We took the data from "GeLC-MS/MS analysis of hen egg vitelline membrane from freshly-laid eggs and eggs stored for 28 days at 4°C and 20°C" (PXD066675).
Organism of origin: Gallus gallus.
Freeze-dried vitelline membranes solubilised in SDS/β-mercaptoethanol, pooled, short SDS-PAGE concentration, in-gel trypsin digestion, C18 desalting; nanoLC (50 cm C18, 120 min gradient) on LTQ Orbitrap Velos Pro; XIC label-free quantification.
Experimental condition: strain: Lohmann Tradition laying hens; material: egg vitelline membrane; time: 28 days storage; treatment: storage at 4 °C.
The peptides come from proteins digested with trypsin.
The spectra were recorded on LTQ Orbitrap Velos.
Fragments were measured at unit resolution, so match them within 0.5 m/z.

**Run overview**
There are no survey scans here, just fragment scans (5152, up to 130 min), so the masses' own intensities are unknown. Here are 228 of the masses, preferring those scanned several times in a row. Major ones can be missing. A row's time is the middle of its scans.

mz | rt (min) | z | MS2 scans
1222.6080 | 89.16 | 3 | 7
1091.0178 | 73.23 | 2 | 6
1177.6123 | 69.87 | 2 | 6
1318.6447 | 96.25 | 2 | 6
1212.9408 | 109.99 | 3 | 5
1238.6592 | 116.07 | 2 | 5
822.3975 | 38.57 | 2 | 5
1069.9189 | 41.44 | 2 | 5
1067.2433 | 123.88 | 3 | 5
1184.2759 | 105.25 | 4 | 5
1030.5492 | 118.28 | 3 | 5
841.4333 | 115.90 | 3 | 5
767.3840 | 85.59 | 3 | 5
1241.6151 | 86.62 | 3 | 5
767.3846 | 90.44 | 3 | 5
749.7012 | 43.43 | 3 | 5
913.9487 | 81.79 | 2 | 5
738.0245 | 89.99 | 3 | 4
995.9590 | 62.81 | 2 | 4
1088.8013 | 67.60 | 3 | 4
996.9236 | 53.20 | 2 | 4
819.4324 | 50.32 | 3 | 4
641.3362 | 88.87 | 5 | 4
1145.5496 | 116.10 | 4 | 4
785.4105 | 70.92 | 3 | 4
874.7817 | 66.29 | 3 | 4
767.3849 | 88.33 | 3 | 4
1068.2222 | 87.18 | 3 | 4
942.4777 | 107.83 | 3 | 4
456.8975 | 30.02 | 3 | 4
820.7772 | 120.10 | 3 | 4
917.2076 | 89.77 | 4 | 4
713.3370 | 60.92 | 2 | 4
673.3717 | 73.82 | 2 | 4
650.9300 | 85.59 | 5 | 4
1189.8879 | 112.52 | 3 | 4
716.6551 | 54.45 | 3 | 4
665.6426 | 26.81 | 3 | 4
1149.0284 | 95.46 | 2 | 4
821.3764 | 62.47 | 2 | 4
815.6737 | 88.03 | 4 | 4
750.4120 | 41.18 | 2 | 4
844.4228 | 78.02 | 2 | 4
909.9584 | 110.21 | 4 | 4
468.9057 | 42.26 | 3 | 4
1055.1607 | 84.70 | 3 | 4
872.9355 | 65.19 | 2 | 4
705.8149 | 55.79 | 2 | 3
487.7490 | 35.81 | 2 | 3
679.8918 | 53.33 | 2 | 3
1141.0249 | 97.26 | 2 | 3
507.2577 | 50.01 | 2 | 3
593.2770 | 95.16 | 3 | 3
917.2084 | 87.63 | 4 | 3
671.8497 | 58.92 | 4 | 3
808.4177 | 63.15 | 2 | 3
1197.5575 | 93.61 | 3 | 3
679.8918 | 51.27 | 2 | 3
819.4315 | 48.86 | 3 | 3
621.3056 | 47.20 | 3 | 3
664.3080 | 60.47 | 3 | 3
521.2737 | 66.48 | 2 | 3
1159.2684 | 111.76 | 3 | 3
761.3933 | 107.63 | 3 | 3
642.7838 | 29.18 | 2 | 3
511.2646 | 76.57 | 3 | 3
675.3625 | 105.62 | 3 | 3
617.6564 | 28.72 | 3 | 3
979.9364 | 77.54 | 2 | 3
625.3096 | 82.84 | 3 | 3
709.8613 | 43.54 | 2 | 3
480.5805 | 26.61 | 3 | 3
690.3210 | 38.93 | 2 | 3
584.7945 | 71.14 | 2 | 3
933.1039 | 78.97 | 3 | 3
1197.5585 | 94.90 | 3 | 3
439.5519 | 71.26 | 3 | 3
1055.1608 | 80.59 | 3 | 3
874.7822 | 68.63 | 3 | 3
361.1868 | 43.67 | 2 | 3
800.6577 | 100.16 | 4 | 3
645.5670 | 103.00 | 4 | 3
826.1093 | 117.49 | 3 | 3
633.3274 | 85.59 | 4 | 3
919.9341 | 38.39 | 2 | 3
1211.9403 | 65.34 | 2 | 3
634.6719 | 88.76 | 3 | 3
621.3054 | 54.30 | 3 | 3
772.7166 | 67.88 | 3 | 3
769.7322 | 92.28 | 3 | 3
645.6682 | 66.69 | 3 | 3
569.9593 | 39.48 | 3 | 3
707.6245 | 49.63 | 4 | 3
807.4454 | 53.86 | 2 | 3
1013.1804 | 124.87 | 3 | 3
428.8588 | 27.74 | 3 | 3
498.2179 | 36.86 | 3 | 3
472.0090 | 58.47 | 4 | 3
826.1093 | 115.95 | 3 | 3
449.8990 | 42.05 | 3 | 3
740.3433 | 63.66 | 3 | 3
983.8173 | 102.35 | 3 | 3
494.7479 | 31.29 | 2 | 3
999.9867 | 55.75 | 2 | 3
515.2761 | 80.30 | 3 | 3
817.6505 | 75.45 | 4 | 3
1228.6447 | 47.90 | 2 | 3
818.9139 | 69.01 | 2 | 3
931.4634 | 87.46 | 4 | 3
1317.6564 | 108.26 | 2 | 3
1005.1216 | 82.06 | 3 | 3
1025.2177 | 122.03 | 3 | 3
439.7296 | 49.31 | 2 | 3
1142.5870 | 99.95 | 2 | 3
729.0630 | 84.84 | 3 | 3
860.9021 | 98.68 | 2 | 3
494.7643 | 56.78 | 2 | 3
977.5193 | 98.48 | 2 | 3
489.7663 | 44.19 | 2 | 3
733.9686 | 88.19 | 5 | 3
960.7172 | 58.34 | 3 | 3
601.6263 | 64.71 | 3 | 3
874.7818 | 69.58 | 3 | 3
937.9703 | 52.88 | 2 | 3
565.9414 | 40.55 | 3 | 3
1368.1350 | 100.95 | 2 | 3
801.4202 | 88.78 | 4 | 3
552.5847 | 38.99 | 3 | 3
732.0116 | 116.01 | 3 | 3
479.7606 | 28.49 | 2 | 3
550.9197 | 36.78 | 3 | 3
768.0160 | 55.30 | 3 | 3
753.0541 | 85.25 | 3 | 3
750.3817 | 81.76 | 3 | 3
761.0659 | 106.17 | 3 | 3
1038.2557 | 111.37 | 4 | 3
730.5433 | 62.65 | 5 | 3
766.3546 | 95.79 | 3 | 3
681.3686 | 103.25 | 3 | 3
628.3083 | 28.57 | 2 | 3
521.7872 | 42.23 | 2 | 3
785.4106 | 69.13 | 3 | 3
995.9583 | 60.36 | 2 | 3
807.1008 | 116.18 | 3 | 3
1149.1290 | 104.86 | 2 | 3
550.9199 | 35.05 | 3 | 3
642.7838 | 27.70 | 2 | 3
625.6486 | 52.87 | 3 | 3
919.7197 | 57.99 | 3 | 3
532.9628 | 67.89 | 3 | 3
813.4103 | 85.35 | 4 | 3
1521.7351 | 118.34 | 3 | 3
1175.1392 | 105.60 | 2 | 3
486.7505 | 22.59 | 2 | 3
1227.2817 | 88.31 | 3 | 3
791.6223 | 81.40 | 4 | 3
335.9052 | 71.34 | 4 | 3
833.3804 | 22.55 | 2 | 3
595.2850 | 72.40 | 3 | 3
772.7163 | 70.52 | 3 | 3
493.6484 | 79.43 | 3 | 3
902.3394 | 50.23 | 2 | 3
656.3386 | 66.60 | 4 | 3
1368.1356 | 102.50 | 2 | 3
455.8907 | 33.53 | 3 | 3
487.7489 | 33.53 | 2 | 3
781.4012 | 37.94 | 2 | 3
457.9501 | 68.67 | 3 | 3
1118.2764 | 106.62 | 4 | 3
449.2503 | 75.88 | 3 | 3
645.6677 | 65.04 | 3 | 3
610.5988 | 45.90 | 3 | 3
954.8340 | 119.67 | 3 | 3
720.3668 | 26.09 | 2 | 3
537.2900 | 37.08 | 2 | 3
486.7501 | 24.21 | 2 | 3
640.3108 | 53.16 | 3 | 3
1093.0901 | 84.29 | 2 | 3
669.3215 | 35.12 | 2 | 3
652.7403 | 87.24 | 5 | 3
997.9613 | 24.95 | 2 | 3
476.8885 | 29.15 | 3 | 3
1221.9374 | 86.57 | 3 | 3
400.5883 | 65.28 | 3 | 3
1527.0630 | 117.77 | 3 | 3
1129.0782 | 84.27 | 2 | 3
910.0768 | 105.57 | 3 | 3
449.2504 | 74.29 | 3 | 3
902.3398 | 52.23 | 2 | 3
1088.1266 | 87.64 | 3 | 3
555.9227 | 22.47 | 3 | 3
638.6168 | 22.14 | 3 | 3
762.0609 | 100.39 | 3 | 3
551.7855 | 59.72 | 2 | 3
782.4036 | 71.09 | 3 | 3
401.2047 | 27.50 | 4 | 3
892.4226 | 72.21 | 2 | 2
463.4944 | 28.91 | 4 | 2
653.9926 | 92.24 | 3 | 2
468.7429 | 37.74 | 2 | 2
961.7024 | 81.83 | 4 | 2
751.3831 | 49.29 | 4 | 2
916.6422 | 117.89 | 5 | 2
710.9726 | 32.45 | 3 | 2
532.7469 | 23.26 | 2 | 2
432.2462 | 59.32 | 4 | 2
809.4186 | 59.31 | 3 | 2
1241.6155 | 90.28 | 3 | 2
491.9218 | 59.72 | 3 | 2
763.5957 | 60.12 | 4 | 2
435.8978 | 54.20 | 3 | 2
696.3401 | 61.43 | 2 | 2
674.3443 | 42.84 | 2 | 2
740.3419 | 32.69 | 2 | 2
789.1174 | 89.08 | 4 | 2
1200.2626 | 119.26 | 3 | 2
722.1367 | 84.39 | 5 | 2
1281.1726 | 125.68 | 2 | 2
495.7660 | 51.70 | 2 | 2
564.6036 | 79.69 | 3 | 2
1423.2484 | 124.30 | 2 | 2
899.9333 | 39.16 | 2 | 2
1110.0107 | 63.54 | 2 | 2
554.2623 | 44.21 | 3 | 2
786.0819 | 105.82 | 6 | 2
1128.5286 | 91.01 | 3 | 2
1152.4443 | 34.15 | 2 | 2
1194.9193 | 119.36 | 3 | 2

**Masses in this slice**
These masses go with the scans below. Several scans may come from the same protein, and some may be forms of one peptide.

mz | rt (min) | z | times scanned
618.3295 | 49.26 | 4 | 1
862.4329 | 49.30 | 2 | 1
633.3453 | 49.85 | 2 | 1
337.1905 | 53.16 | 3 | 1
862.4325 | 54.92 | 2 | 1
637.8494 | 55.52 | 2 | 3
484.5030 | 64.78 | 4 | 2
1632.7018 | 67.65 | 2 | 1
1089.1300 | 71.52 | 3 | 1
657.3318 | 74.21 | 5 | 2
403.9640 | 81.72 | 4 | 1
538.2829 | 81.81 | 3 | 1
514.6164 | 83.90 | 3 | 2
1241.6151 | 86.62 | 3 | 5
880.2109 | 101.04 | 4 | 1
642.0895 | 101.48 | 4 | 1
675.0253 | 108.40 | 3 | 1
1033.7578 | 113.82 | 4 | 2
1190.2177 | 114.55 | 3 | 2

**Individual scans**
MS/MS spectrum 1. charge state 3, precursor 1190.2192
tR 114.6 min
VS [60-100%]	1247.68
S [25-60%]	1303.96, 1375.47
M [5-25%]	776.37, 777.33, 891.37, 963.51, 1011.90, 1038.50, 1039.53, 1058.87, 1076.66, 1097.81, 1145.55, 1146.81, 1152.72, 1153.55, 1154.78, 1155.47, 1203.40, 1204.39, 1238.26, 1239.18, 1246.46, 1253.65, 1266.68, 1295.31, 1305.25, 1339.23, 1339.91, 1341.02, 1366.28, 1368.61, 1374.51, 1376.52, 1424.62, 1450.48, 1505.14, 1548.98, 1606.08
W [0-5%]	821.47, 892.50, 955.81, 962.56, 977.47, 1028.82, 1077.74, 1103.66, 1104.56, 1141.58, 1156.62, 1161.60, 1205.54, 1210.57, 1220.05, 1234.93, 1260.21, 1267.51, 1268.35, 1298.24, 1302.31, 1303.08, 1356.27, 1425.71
Ranked matches:
* LFVDSC[+57.0215]VAALSPDGDSSPHYAIIDFN[+0.9840]GC[+57.0215]LVDGR | highly likely, 90%
Fragment matches: 776.37 -> y7 | 777.33 -> y7 isotope | 821.47 -> b7 | 891.37 -> y8 | 963.51 -> b9 | 1038.50 -> y9 | 1039.53 -> y9 isotope | 1076.66 -> b10 | 1077.74 -> b10 isotope | 1097.81 -> y20++ | 1145.55 -> b11-H2O | 1153.55 -> y10 | 1155.47 -> y21++ | 1266.68 -> y11 | 1267.51 -> y11 isotope | 1303.96 -> y24++ | 1339.23 -> y25++ | 1339.91 -> b25++ | 1374.51 -> y26++ | 1375.47 -> b13 | 1376.52 -> b13 isotope | 1424.62 -> y27++

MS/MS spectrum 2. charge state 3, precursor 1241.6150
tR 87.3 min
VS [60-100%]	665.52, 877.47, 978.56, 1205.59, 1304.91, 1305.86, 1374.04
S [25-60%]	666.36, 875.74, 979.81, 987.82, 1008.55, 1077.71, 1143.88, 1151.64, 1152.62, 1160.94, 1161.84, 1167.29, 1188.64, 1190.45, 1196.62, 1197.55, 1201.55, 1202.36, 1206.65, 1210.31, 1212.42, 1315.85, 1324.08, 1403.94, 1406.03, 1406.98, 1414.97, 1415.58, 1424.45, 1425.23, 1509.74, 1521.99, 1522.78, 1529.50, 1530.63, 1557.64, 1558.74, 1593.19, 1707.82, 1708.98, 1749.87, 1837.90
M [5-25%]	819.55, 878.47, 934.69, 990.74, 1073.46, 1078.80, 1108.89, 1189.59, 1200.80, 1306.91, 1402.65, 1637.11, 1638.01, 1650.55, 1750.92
Ranked matches:
* HSSLNAAH[+57.0215]NTVTFAAGLHEC[+57.0215]GSVVQVTPDTLIYR | less likely, 25%
* H[+57.0215]SSLNAAHNTVTFAAGLHEC[+57.0215]GSVVQVTPDTLIYR | less likely, 10%
* other | more likely than not, 65%
Positional isomers that this scan does not fully resolve.
Fragment matches for the first candidate: 665.52 -> y5 | 666.36 -> y5 isotope | 875.74 -> b17++ | 877.47 -> y7 | 878.47 -> y7 isotope | 978.56 -> y8 | 987.82 -> y17++ | 1008.55 -> b19++ | 1073.46 -> b10-NH3 | 1077.71 -> y9 | 1078.80 -> y9 isotope | 1143.88 -> y21++ | 1160.94 -> b22++ | 1167.29 -> y32+++ | 1205.59 -> y10 | 1206.65 -> y10 isotope | 1210.31 -> b23++ | 1304.91 -> y11 | 1305.86 -> y11 isotope | 1324.08 -> b25++ | 1403.94 -> y12 | 1414.97 -> b27-H2O++ | 1521.99 -> y27++ | 1557.64 -> y28++ | 1593.19 -> y29++ | 1637.11 -> b31++ | 1707.82 -> y15 | 1708.98 -> y15 isotope | 1749.87 -> b17 or y32++

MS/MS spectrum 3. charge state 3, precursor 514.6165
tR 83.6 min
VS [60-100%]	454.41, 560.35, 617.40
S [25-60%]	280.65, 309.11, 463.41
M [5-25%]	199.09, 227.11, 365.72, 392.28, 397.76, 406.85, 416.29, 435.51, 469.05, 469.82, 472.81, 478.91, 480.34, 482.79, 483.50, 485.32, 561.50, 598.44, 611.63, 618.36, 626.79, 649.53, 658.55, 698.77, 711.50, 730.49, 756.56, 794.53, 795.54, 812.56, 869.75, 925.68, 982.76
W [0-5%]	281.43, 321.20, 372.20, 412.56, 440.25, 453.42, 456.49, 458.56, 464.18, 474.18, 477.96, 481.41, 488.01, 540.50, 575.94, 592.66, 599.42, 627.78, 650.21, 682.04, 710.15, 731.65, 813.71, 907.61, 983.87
Ranked matches:
* LINAADLTLGPAAC[+71.0371]K | more likely than not, 75%
* other | less likely, 25%
Fragment matches: 280.65 -> y5++ | 321.20 -> y2 | 365.72 -> y7++ | 392.28 -> y3 | 406.85 -> b8++ | 416.29 -> y8++ | 454.41 -> b9-H2O++ | 463.41 -> y4 or b9++ | 472.81 -> y9++ | 482.79 -> b10-H2O++ | 540.50 -> b11++ | 560.35 -> y5 | 561.50 -> y5 isotope | 575.94 -> b12++ | 598.44 -> b6 | 617.40 -> y6 | 618.36 -> y6 isotope | 649.53 -> y13-H2O++ | 658.55 -> y13++ | 711.50 -> b7 | 730.49 -> y7 | 731.65 -> y7 isotope | 794.53 -> b8-H2O | 812.56 -> b8 | 813.71 -> b8 isotope | 907.61 -> b9-H2O | 925.68 -> b9 | 982.76 -> b10 | 983.87 -> b10 isotope

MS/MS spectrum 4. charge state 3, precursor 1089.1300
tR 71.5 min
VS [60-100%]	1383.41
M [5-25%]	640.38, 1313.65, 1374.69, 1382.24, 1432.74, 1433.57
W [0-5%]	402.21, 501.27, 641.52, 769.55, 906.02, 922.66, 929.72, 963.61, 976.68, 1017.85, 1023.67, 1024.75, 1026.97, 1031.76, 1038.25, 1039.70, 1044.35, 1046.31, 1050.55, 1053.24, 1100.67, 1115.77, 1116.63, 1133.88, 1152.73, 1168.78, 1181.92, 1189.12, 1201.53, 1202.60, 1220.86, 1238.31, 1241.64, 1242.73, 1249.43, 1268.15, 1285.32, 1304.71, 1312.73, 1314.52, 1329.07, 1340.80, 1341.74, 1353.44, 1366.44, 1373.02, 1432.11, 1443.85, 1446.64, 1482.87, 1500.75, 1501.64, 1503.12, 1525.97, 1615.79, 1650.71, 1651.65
Ranked matches:
* NTWVPVEGSRDVC[+57.0215]N[+0.9840]C[+57.0215]C[+57.0215]ETGNC[+57.0215]EPPALSR | more likely than not, 65%
* NTWVPVEGSRDVC[+57.0215]NC[+57.0215]C[+57.0215]ETGN[+0.9840]C[+57.0215]EPPALSR | less likely, 30%
Positional isomers that this scan does not fully resolve.
Fragment matches for the first candidate: 402.21 -> b3 | 501.27 -> b4 | 640.38 -> y6 | 641.52 -> y6 isotope | 922.66 -> y24+++ | 963.61 -> y16++ | 1100.67 -> y10 | 1201.53 -> y11 | 1202.60 -> y11 isotope | 1220.86 -> y21++ | 1383.41 -> y24++ | 1432.74 -> y25++ | 1525.97 -> y26++ | 1615.79 -> b14 | 1650.71 -> y14 | 1651.65 -> y14 isotope

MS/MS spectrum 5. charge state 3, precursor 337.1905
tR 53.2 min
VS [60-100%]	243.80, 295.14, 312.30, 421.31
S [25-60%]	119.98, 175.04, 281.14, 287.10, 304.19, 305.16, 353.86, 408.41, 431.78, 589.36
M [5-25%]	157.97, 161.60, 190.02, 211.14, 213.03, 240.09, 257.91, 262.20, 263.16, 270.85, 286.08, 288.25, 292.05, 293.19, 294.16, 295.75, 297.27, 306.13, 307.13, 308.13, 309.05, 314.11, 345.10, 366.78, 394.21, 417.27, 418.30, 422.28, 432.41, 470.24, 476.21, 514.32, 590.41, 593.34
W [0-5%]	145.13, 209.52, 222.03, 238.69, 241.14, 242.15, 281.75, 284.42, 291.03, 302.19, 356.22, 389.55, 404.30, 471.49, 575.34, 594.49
Ranked matches:
* FRID[+57.0215]VFR | highly likely, 90%
Fragment matches: 119.98 -> imm. F | 175.04 -> y1 | 286.08 -> b2-H2O or b4-H2O++ | 295.14 -> b4++ | 297.27 -> y4++ | 304.19 -> b2 | 353.86 -> y5++ | 417.27 -> b3 | 421.31 -> y3 | 422.28 -> y3 isotope | 431.78 -> y6++ | 589.36 -> b4 | 590.41 -> b4 isotope | 593.34 -> y4 | 594.49 -> y4 isotope

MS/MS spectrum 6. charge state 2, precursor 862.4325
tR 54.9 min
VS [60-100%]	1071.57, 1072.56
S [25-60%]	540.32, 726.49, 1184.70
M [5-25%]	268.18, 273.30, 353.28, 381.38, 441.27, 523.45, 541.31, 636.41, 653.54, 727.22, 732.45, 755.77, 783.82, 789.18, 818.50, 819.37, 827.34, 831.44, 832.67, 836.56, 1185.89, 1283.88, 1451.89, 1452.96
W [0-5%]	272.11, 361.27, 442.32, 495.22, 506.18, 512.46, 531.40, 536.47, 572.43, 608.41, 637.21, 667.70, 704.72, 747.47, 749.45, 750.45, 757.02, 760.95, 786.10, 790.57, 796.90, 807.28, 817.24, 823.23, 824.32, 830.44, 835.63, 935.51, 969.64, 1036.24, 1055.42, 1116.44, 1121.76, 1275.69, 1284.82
Ranked matches:
* [+57.0215]-TNPAVIPIEC[+57.0215]HYPR | more likely than not, 80%
* other | less likely, 20%
Fragment matches: 272.11 -> y2 | 273.30 -> b2 | 353.28 -> b3-NH3 | 441.27 -> b4 | 442.32 -> b4 isotope | 512.46 -> a5 | 523.45 -> b5-NH3 | 536.47 -> y8++ | 540.32 -> b5 | 541.31 -> b5 isotope | 572.43 -> y4 | 636.41 -> b6-NH3 | 653.54 -> b6 | 726.49 -> y12++ | 835.63 -> a8 | 1071.57 -> y8 | 1072.56 -> y8 isotope | 1184.70 -> y9 | 1185.89 -> y9 isotope | 1283.88 -> y10 | 1284.82 -> y10 isotope | 1451.89 -> y12

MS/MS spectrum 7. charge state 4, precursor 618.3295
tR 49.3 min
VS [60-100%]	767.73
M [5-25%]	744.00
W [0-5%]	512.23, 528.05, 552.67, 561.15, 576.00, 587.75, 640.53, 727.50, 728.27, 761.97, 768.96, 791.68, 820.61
Ranked matches:
* AVAGSHPVAVQC[+71.0371]QEAQLVVTVHR | less likely, 35%
* other | more likely than not, 65%
Fragment matches: 727.50 -> y12++ | 744.00 -> y20+++ | 767.73 -> y21+++ | 791.68 -> y13++

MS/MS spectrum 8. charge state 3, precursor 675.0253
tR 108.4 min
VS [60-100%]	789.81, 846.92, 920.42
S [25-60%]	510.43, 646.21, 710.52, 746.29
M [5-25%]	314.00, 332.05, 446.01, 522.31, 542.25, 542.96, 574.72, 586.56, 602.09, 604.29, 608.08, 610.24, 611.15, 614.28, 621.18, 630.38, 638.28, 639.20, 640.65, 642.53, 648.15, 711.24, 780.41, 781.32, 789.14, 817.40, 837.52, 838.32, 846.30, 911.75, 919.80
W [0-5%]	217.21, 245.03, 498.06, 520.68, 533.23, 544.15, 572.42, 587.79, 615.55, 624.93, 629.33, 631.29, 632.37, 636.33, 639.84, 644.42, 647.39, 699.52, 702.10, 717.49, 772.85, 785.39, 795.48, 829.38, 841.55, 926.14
Ranked matches:
* SPFNSALSAEERLVFSLR | almost certain, 99%
Fragment matches: 332.05 -> b3 | 446.01 -> y7++ or b4 | 510.43 -> y8++ | 522.31 -> y4 | 533.23 -> b5 | 604.29 -> b6 | 646.21 -> y17+++ | 710.52 -> y12++ | 746.29 -> y13++ | 789.81 -> y14++ | 837.52 -> y15-H2O++ | 846.92 -> y15++ | 920.42 -> y16++

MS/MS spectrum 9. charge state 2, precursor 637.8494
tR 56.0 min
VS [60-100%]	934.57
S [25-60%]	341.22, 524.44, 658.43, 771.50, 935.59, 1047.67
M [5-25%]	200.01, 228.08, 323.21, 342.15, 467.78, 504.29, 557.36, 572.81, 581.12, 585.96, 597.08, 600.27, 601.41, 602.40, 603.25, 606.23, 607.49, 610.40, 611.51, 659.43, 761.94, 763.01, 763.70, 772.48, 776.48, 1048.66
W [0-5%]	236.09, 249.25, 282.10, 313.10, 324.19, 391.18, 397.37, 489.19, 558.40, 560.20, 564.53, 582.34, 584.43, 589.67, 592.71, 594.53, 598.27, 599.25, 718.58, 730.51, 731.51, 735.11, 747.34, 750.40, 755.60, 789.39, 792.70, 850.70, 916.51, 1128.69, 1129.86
Ranked matches:
* NLIYITC[+57.0215]HLK | almost certain, 99%
Fragment matches: 228.08 -> b2 | 323.21 -> b3-H2O | 341.22 -> b3 | 397.37 -> y3 | 467.78 -> y7++ | 504.29 -> b4 | 524.44 -> y8++ | 557.36 -> y4 | 558.40 -> y4 isotope | 581.12 -> y9++ | 658.43 -> y5 | 659.43 -> y5 isotope | 718.58 -> b6 | 771.50 -> y6 | 772.48 -> y6 isotope | 916.51 -> y7-H2O | 934.57 -> y7 | 935.59 -> y7 isotope | 1047.67 -> y8 | 1048.66 -> y8 isotope | 1128.69 -> b9 | 1129.86 -> b9 isotope

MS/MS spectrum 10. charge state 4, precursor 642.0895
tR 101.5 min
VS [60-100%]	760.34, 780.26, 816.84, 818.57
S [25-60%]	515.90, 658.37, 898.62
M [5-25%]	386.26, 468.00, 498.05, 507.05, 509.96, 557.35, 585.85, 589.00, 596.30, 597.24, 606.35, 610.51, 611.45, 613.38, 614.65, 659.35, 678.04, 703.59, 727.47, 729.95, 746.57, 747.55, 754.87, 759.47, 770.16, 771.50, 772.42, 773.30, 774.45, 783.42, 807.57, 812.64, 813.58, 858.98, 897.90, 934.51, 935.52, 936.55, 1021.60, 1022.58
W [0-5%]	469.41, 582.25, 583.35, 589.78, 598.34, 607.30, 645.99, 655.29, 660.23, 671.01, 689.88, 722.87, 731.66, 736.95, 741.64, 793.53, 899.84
Compared with scan 9, this peptide measures about 1290.64 Da heavier. Recurring here: scan 9's y4, y5, y6, y7 and y7++.
Ranked matches:
* IDVFRFAGDNRNLIYITC[+57.0215]HLK | almost certain, 99%
Fragment matches: 468.00 -> y7++ | 507.05 -> b13+++ | 515.90 -> y12+++ | 557.35 -> y4 | 613.38 -> b5-H2O | 658.37 -> y5 | 659.35 -> y5 isotope | 703.59 -> b12++ | 760.34 -> b13++ | 771.50 -> y6 | 772.42 -> y6 isotope | 773.30 -> y12++ | 807.57 -> b14-H2O++ or b20+++ | 816.84 -> b14++ | 818.57 -> y20+++ | 858.98 -> y14++ | 897.90 -> b15++ | 934.51 -> y7 | 935.52 -> y7 isotope | 1021.60 -> b9 | 1022.58 -> b9 isotope

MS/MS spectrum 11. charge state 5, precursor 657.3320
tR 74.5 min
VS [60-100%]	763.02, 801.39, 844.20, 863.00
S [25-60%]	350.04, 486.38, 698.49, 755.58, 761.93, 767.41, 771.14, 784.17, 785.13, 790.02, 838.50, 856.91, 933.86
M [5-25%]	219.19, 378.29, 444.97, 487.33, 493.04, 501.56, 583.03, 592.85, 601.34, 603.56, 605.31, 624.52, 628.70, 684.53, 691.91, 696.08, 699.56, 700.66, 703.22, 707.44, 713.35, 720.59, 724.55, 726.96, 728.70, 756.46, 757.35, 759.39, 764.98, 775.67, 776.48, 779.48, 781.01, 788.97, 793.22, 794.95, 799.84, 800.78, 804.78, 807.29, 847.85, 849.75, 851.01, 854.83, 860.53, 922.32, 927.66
Ranked matches:
* FAGDNRNLIYITC[+57.0215]HLKVTPADQGPDPQNK | highly likely, 90%
Fragment matches: 219.19 -> b2 | 350.04 -> y6++ | 378.29 -> y7++ | 444.97 -> b8++ | 486.38 -> y4 | 501.56 -> b9++ | 583.03 -> b10++ | 601.34 -> y5 | 698.49 -> y6 | 699.56 -> y6 isotope | 707.44 -> y19+++ | 755.58 -> y7 | 756.46 -> y7 isotope | 757.35 -> b7-H2O | 775.67 -> b7 | 804.78 -> y15++ | 838.50 -> b14++ | 860.53 -> a8

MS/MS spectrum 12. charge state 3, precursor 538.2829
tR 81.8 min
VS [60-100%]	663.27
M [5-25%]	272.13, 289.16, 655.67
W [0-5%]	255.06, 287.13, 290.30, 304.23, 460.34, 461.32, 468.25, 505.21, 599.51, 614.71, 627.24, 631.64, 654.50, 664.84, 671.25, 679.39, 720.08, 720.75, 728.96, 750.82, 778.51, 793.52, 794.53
Ranked matches:
* FRIDVFRFAGDNR | almost certain, 99%
Fragment matches: 272.13 -> y2-NH3 | 287.13 -> b2-NH3 | 289.16 -> y2 | 655.67 -> y11++ | 663.27 -> b11++ | 679.39 -> y6 | 778.51 -> b6

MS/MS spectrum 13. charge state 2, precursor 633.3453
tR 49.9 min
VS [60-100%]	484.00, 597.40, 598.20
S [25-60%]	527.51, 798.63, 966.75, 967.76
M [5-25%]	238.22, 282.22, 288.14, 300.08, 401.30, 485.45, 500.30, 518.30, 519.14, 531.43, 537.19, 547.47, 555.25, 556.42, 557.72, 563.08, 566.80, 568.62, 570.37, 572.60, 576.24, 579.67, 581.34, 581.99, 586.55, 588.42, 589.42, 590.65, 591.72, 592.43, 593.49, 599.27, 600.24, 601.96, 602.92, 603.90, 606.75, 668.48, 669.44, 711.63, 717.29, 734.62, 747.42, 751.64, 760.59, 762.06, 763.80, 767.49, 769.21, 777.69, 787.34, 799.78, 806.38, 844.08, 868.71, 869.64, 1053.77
Ranked matches:
* DPSPASNPVIIR | almost certain, 99%
Fragment matches: 282.22 -> b3-H2O | 401.30 -> y3 | 484.00 -> y9++ | 527.51 -> y10++ | 555.25 -> b6 | 576.24 -> y11++ | 597.40 -> y5 | 669.44 -> b7 | 711.63 -> y6 | 798.63 -> y7 | 799.78 -> y7 isotope | 869.64 -> y8 | 966.75 -> y9 | 967.76 -> y9 isotope | 1053.77 -> y10

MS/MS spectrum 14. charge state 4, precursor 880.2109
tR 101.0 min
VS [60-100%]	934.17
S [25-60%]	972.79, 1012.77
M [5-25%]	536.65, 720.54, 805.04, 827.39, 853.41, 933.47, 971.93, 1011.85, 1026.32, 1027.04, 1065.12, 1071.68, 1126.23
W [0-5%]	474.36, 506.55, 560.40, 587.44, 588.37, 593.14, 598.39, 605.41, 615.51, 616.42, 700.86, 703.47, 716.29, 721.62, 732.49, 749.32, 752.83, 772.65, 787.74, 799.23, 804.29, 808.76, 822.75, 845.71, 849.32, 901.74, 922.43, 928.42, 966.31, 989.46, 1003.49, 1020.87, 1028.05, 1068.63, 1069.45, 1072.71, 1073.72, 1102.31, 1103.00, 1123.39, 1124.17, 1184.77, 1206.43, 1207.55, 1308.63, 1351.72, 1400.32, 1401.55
Ranked matches:
* TLINYDPSPASNPVIIRTNPAVIPIEC[+57.0215]HYPR | highly likely, 90%
Fragment matches: 605.41 -> b5 | 720.54 -> b6 | 721.62 -> b6 isotope | 732.49 -> y5 | 1071.68 -> y8 | 1123.39 -> y19++

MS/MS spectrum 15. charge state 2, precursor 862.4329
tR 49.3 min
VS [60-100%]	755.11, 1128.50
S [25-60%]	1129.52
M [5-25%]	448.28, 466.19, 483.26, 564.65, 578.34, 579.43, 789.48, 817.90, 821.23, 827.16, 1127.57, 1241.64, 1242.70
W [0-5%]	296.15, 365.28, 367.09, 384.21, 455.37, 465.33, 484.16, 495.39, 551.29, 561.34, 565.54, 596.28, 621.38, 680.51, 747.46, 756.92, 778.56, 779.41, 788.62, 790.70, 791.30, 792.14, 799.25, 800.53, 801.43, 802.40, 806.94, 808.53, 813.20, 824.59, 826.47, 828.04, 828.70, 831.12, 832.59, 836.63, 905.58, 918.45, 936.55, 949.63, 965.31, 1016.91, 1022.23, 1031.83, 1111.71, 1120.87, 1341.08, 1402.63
Ranked matches:
* TNPAVIPIEC[+57.0215]H[+57.0215]YPR | more likely than not, 65%
* other | less likely, 35%
Fragment matches: 296.15 -> b3-NH3 | 367.09 -> b4-NH3 | 384.21 -> b4 | 465.33 -> b5-H2O | 466.19 -> b5-NH3 | 483.26 -> b5 | 484.16 -> b5 isotope | 578.34 -> b6-H2O | 579.43 -> b6-NH3 | 596.28 -> b6 | 621.38 -> y9++ | 755.11 -> y12++ | 1128.50 -> y8 | 1129.52 -> y8 isotope | 1241.64 -> y9 | 1242.70 -> y9 isotope

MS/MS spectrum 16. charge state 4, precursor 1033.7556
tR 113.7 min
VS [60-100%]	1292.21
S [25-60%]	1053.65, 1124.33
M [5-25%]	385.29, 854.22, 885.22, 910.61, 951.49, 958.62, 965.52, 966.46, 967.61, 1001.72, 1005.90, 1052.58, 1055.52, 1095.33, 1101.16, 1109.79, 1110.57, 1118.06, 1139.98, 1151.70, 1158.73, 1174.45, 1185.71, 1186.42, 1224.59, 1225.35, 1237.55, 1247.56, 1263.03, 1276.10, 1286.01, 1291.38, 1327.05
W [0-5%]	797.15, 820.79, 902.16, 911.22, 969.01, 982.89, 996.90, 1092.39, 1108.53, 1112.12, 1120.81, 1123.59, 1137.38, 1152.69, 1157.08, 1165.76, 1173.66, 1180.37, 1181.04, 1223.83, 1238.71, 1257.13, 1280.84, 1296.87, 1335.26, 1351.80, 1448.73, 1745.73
Ranked matches:
* LM[+15.9949]SDDWSTERPFTGFQLGDILNIQAEVSTENHVPLR | almost certain, 98%
Fragment matches: 385.29 -> y3 | 797.15 -> y14++ | 854.22 -> y15++ | 910.61 -> y16++ | 965.52 -> y8 | 1052.58 -> y9 | 1109.79 -> y20++ | 1151.70 -> y10 | 1152.69 -> y10 isotope | 1157.08 -> b20++ | 1173.66 -> y21++ | 1237.55 -> b10 | 1238.71 -> b10 isotope | 1280.84 -> y11 | 1291.38 -> y34+++ | 1327.05 -> b23++ | 1351.80 -> y12

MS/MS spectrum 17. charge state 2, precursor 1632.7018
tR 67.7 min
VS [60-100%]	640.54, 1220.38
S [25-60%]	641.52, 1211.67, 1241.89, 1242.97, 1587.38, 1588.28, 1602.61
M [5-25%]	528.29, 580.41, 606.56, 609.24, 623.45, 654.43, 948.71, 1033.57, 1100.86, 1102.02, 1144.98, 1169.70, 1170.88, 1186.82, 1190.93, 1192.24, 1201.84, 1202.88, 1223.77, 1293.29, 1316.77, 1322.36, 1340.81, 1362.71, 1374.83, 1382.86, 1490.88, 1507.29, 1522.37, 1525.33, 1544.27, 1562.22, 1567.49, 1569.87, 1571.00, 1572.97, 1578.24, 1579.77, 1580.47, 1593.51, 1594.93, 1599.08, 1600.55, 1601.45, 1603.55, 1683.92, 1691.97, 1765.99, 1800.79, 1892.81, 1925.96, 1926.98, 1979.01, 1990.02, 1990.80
Ranked matches:
* NTWVPVEGSRDVC[+57.0215]NC[+57.0215]C[+57.0215]ETGNC[+57.0215]EPPALSR | highly likely, 90%
Fragment matches: 580.41 -> b5-H2O | 623.45 -> y6-NH3 | 640.54 -> y6 | 641.52 -> y6 isotope | 1100.86 -> y10 | 1201.84 -> y11 | 1202.88 -> y11 isotope | 1220.38 -> y21++ | 1223.77 -> b11-H2O | 1241.89 -> b11 | 1242.97 -> b11 isotope | 1340.81 -> b12 | 1382.86 -> y24++ | 1490.88 -> y13 | 1525.33 -> y26++

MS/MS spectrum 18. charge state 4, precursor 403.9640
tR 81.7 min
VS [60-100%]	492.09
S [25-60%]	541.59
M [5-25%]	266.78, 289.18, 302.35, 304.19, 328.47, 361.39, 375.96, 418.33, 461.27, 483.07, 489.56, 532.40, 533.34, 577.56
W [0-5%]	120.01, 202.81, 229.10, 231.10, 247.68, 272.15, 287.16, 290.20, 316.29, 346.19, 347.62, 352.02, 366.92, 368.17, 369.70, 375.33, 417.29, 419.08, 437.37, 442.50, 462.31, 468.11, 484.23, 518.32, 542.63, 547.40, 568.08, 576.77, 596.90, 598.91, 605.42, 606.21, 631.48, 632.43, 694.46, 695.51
Ranked matches:
* FRIDVFRFAGDNR | almost certain, 99%
Fragment matches: 266.78 -> b4++ or y5++ | 289.18 -> y2 | 304.19 -> b2 | 316.29 -> b5++ | 361.39 -> y9+++ or b8+++ | 418.33 -> y7++ | 461.27 -> y4 | 462.31 -> y4 isotope | 489.56 -> y12+++ | 492.09 -> y8++ | 532.40 -> y5 or b4 | 541.59 -> y9++ or b8++ | 598.91 -> y10++ | 605.42 -> b10++ | 631.48 -> b5 | 632.43 -> b5 isotope

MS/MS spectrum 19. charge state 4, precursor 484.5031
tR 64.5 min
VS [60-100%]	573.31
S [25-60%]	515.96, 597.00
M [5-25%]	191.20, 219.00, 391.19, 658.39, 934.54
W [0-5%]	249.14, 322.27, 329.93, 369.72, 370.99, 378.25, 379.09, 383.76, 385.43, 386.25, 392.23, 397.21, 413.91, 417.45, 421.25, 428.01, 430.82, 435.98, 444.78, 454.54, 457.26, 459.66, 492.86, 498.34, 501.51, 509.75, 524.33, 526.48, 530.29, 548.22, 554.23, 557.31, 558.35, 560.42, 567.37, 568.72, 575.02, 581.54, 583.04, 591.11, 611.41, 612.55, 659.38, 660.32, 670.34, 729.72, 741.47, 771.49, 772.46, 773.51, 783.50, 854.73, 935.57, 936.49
Compared with scan 10, this peptide measures about 630.35 Da lighter. Recurring here: scan 10's y4, y5, y6, y7 and y12+++. Moved by the same mass, divided by the ion's charge: scan 10's b9 to 391.19 (b4 here), b13++ to 444.78 (b8++ here), b14++ to 501.51 (b9++ here), b15++ to 583.04 (b10++ here).
Ranked matches:
* FAGDNRNLIYITC[+57.0215]HLK | almost certain, 99%
Fragment matches: 191.20 -> a2 | 219.00 -> b2 | 386.25 -> y6++ | 391.19 -> b4 | 392.23 -> b4 isotope | 444.78 -> b8++ | 501.51 -> b9++ | 515.96 -> y12+++ | 557.31 -> y4 | 558.35 -> y4 isotope | 573.31 -> y14+++ | 583.04 -> b10++ | 597.00 -> y15+++ or b15+++ | 658.39 -> y5 | 659.38 -> y5 isotope | 771.49 -> y6 | 772.46 -> y6 isotope | 934.54 -> y7 | 935.57 -> y7 isotope

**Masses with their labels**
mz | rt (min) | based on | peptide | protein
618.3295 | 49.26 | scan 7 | AVAGSHPVAVQC[+71.0371]QEAQLVVTVHR (only a guess) | ZP3, if the peptide is right
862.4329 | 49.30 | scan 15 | TNPAVIPIEC[+57.0215]H[+57.0215]YPR (uncertain) | ZP3, if the peptide is right
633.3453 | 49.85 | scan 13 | DPSPASNPVIIR | ZP3
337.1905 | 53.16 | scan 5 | FRID[+57.0215]VFR | ZP3
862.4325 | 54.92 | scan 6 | [+57.0215]-TNPAVIPIEC[+57.0215]HYPR (uncertain) | ZP3, if the peptide is right
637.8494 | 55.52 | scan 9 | NLIYITC[+57.0215]HLK | ZP3
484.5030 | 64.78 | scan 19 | FAGDNRNLIYITC[+57.0215]HLK | ZP3
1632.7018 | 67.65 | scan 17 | NTWVPVEGSRDVC[+57.0215]NC[+57.0215]C[+57.0215]ETGNC[+57.0215]EPPALSR | ZP3
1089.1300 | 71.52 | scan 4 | NTWVPVEGSRDVC[+57.0215]N[+0.9840]C[+57.0215]C[+57.0215]ETGNC[+57.0215]EPPALSR (site uncertain) | ZP3
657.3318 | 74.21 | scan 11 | FAGDNRNLIYITC[+57.0215]HLKVTPADQGPDPQNK | ZP3
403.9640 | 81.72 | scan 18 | FRIDVFRFAGDNR | ZP3
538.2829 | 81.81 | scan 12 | FRIDVFRFAGDNR | ZP3
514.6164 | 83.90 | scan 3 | LINAADLTLGPAAC[+71.0371]K (uncertain) | ZP3, if the peptide is right
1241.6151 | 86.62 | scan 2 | HSSLNAAH[+57.0215]NTVTFAAGLHEC[+57.0215]GSVVQVTPDTLIYR (only a guess) | ZP3, if the peptide is right
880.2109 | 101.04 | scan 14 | TLINYDPSPASNPVIIRTNPAVIPIEC[+57.0215]HYPR | ZP3
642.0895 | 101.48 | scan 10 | IDVFRFAGDNRNLIYITC[+57.0215]HLK | ZP3
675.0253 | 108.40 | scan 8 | SPFNSALSAEERLVFSLR | ZP3
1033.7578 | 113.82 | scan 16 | LM[+15.9949]SDDWSTERPFTGFQLGDILNIQAEVSTENHVPLR | ZP3
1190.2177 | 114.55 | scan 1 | LFVDSC[+57.0215]VAALSPDGDSSPHYAIIDFN[+0.9840]GC[+57.0215]LVDGR | ZP3

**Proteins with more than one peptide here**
- Scans 1, 4, 5, 8, 9, 10, 11, 12, 13, 14, 16, 17, 18 and 19: 12 peptides of Zona pellucida sperm-binding protein 3 (ZP3, P79762). These scans cover residues 126-156, 170-256, 276-311 and 320-347 of its 437 residues. Scans 2, 3, 6, 7 and 15 may belong here too.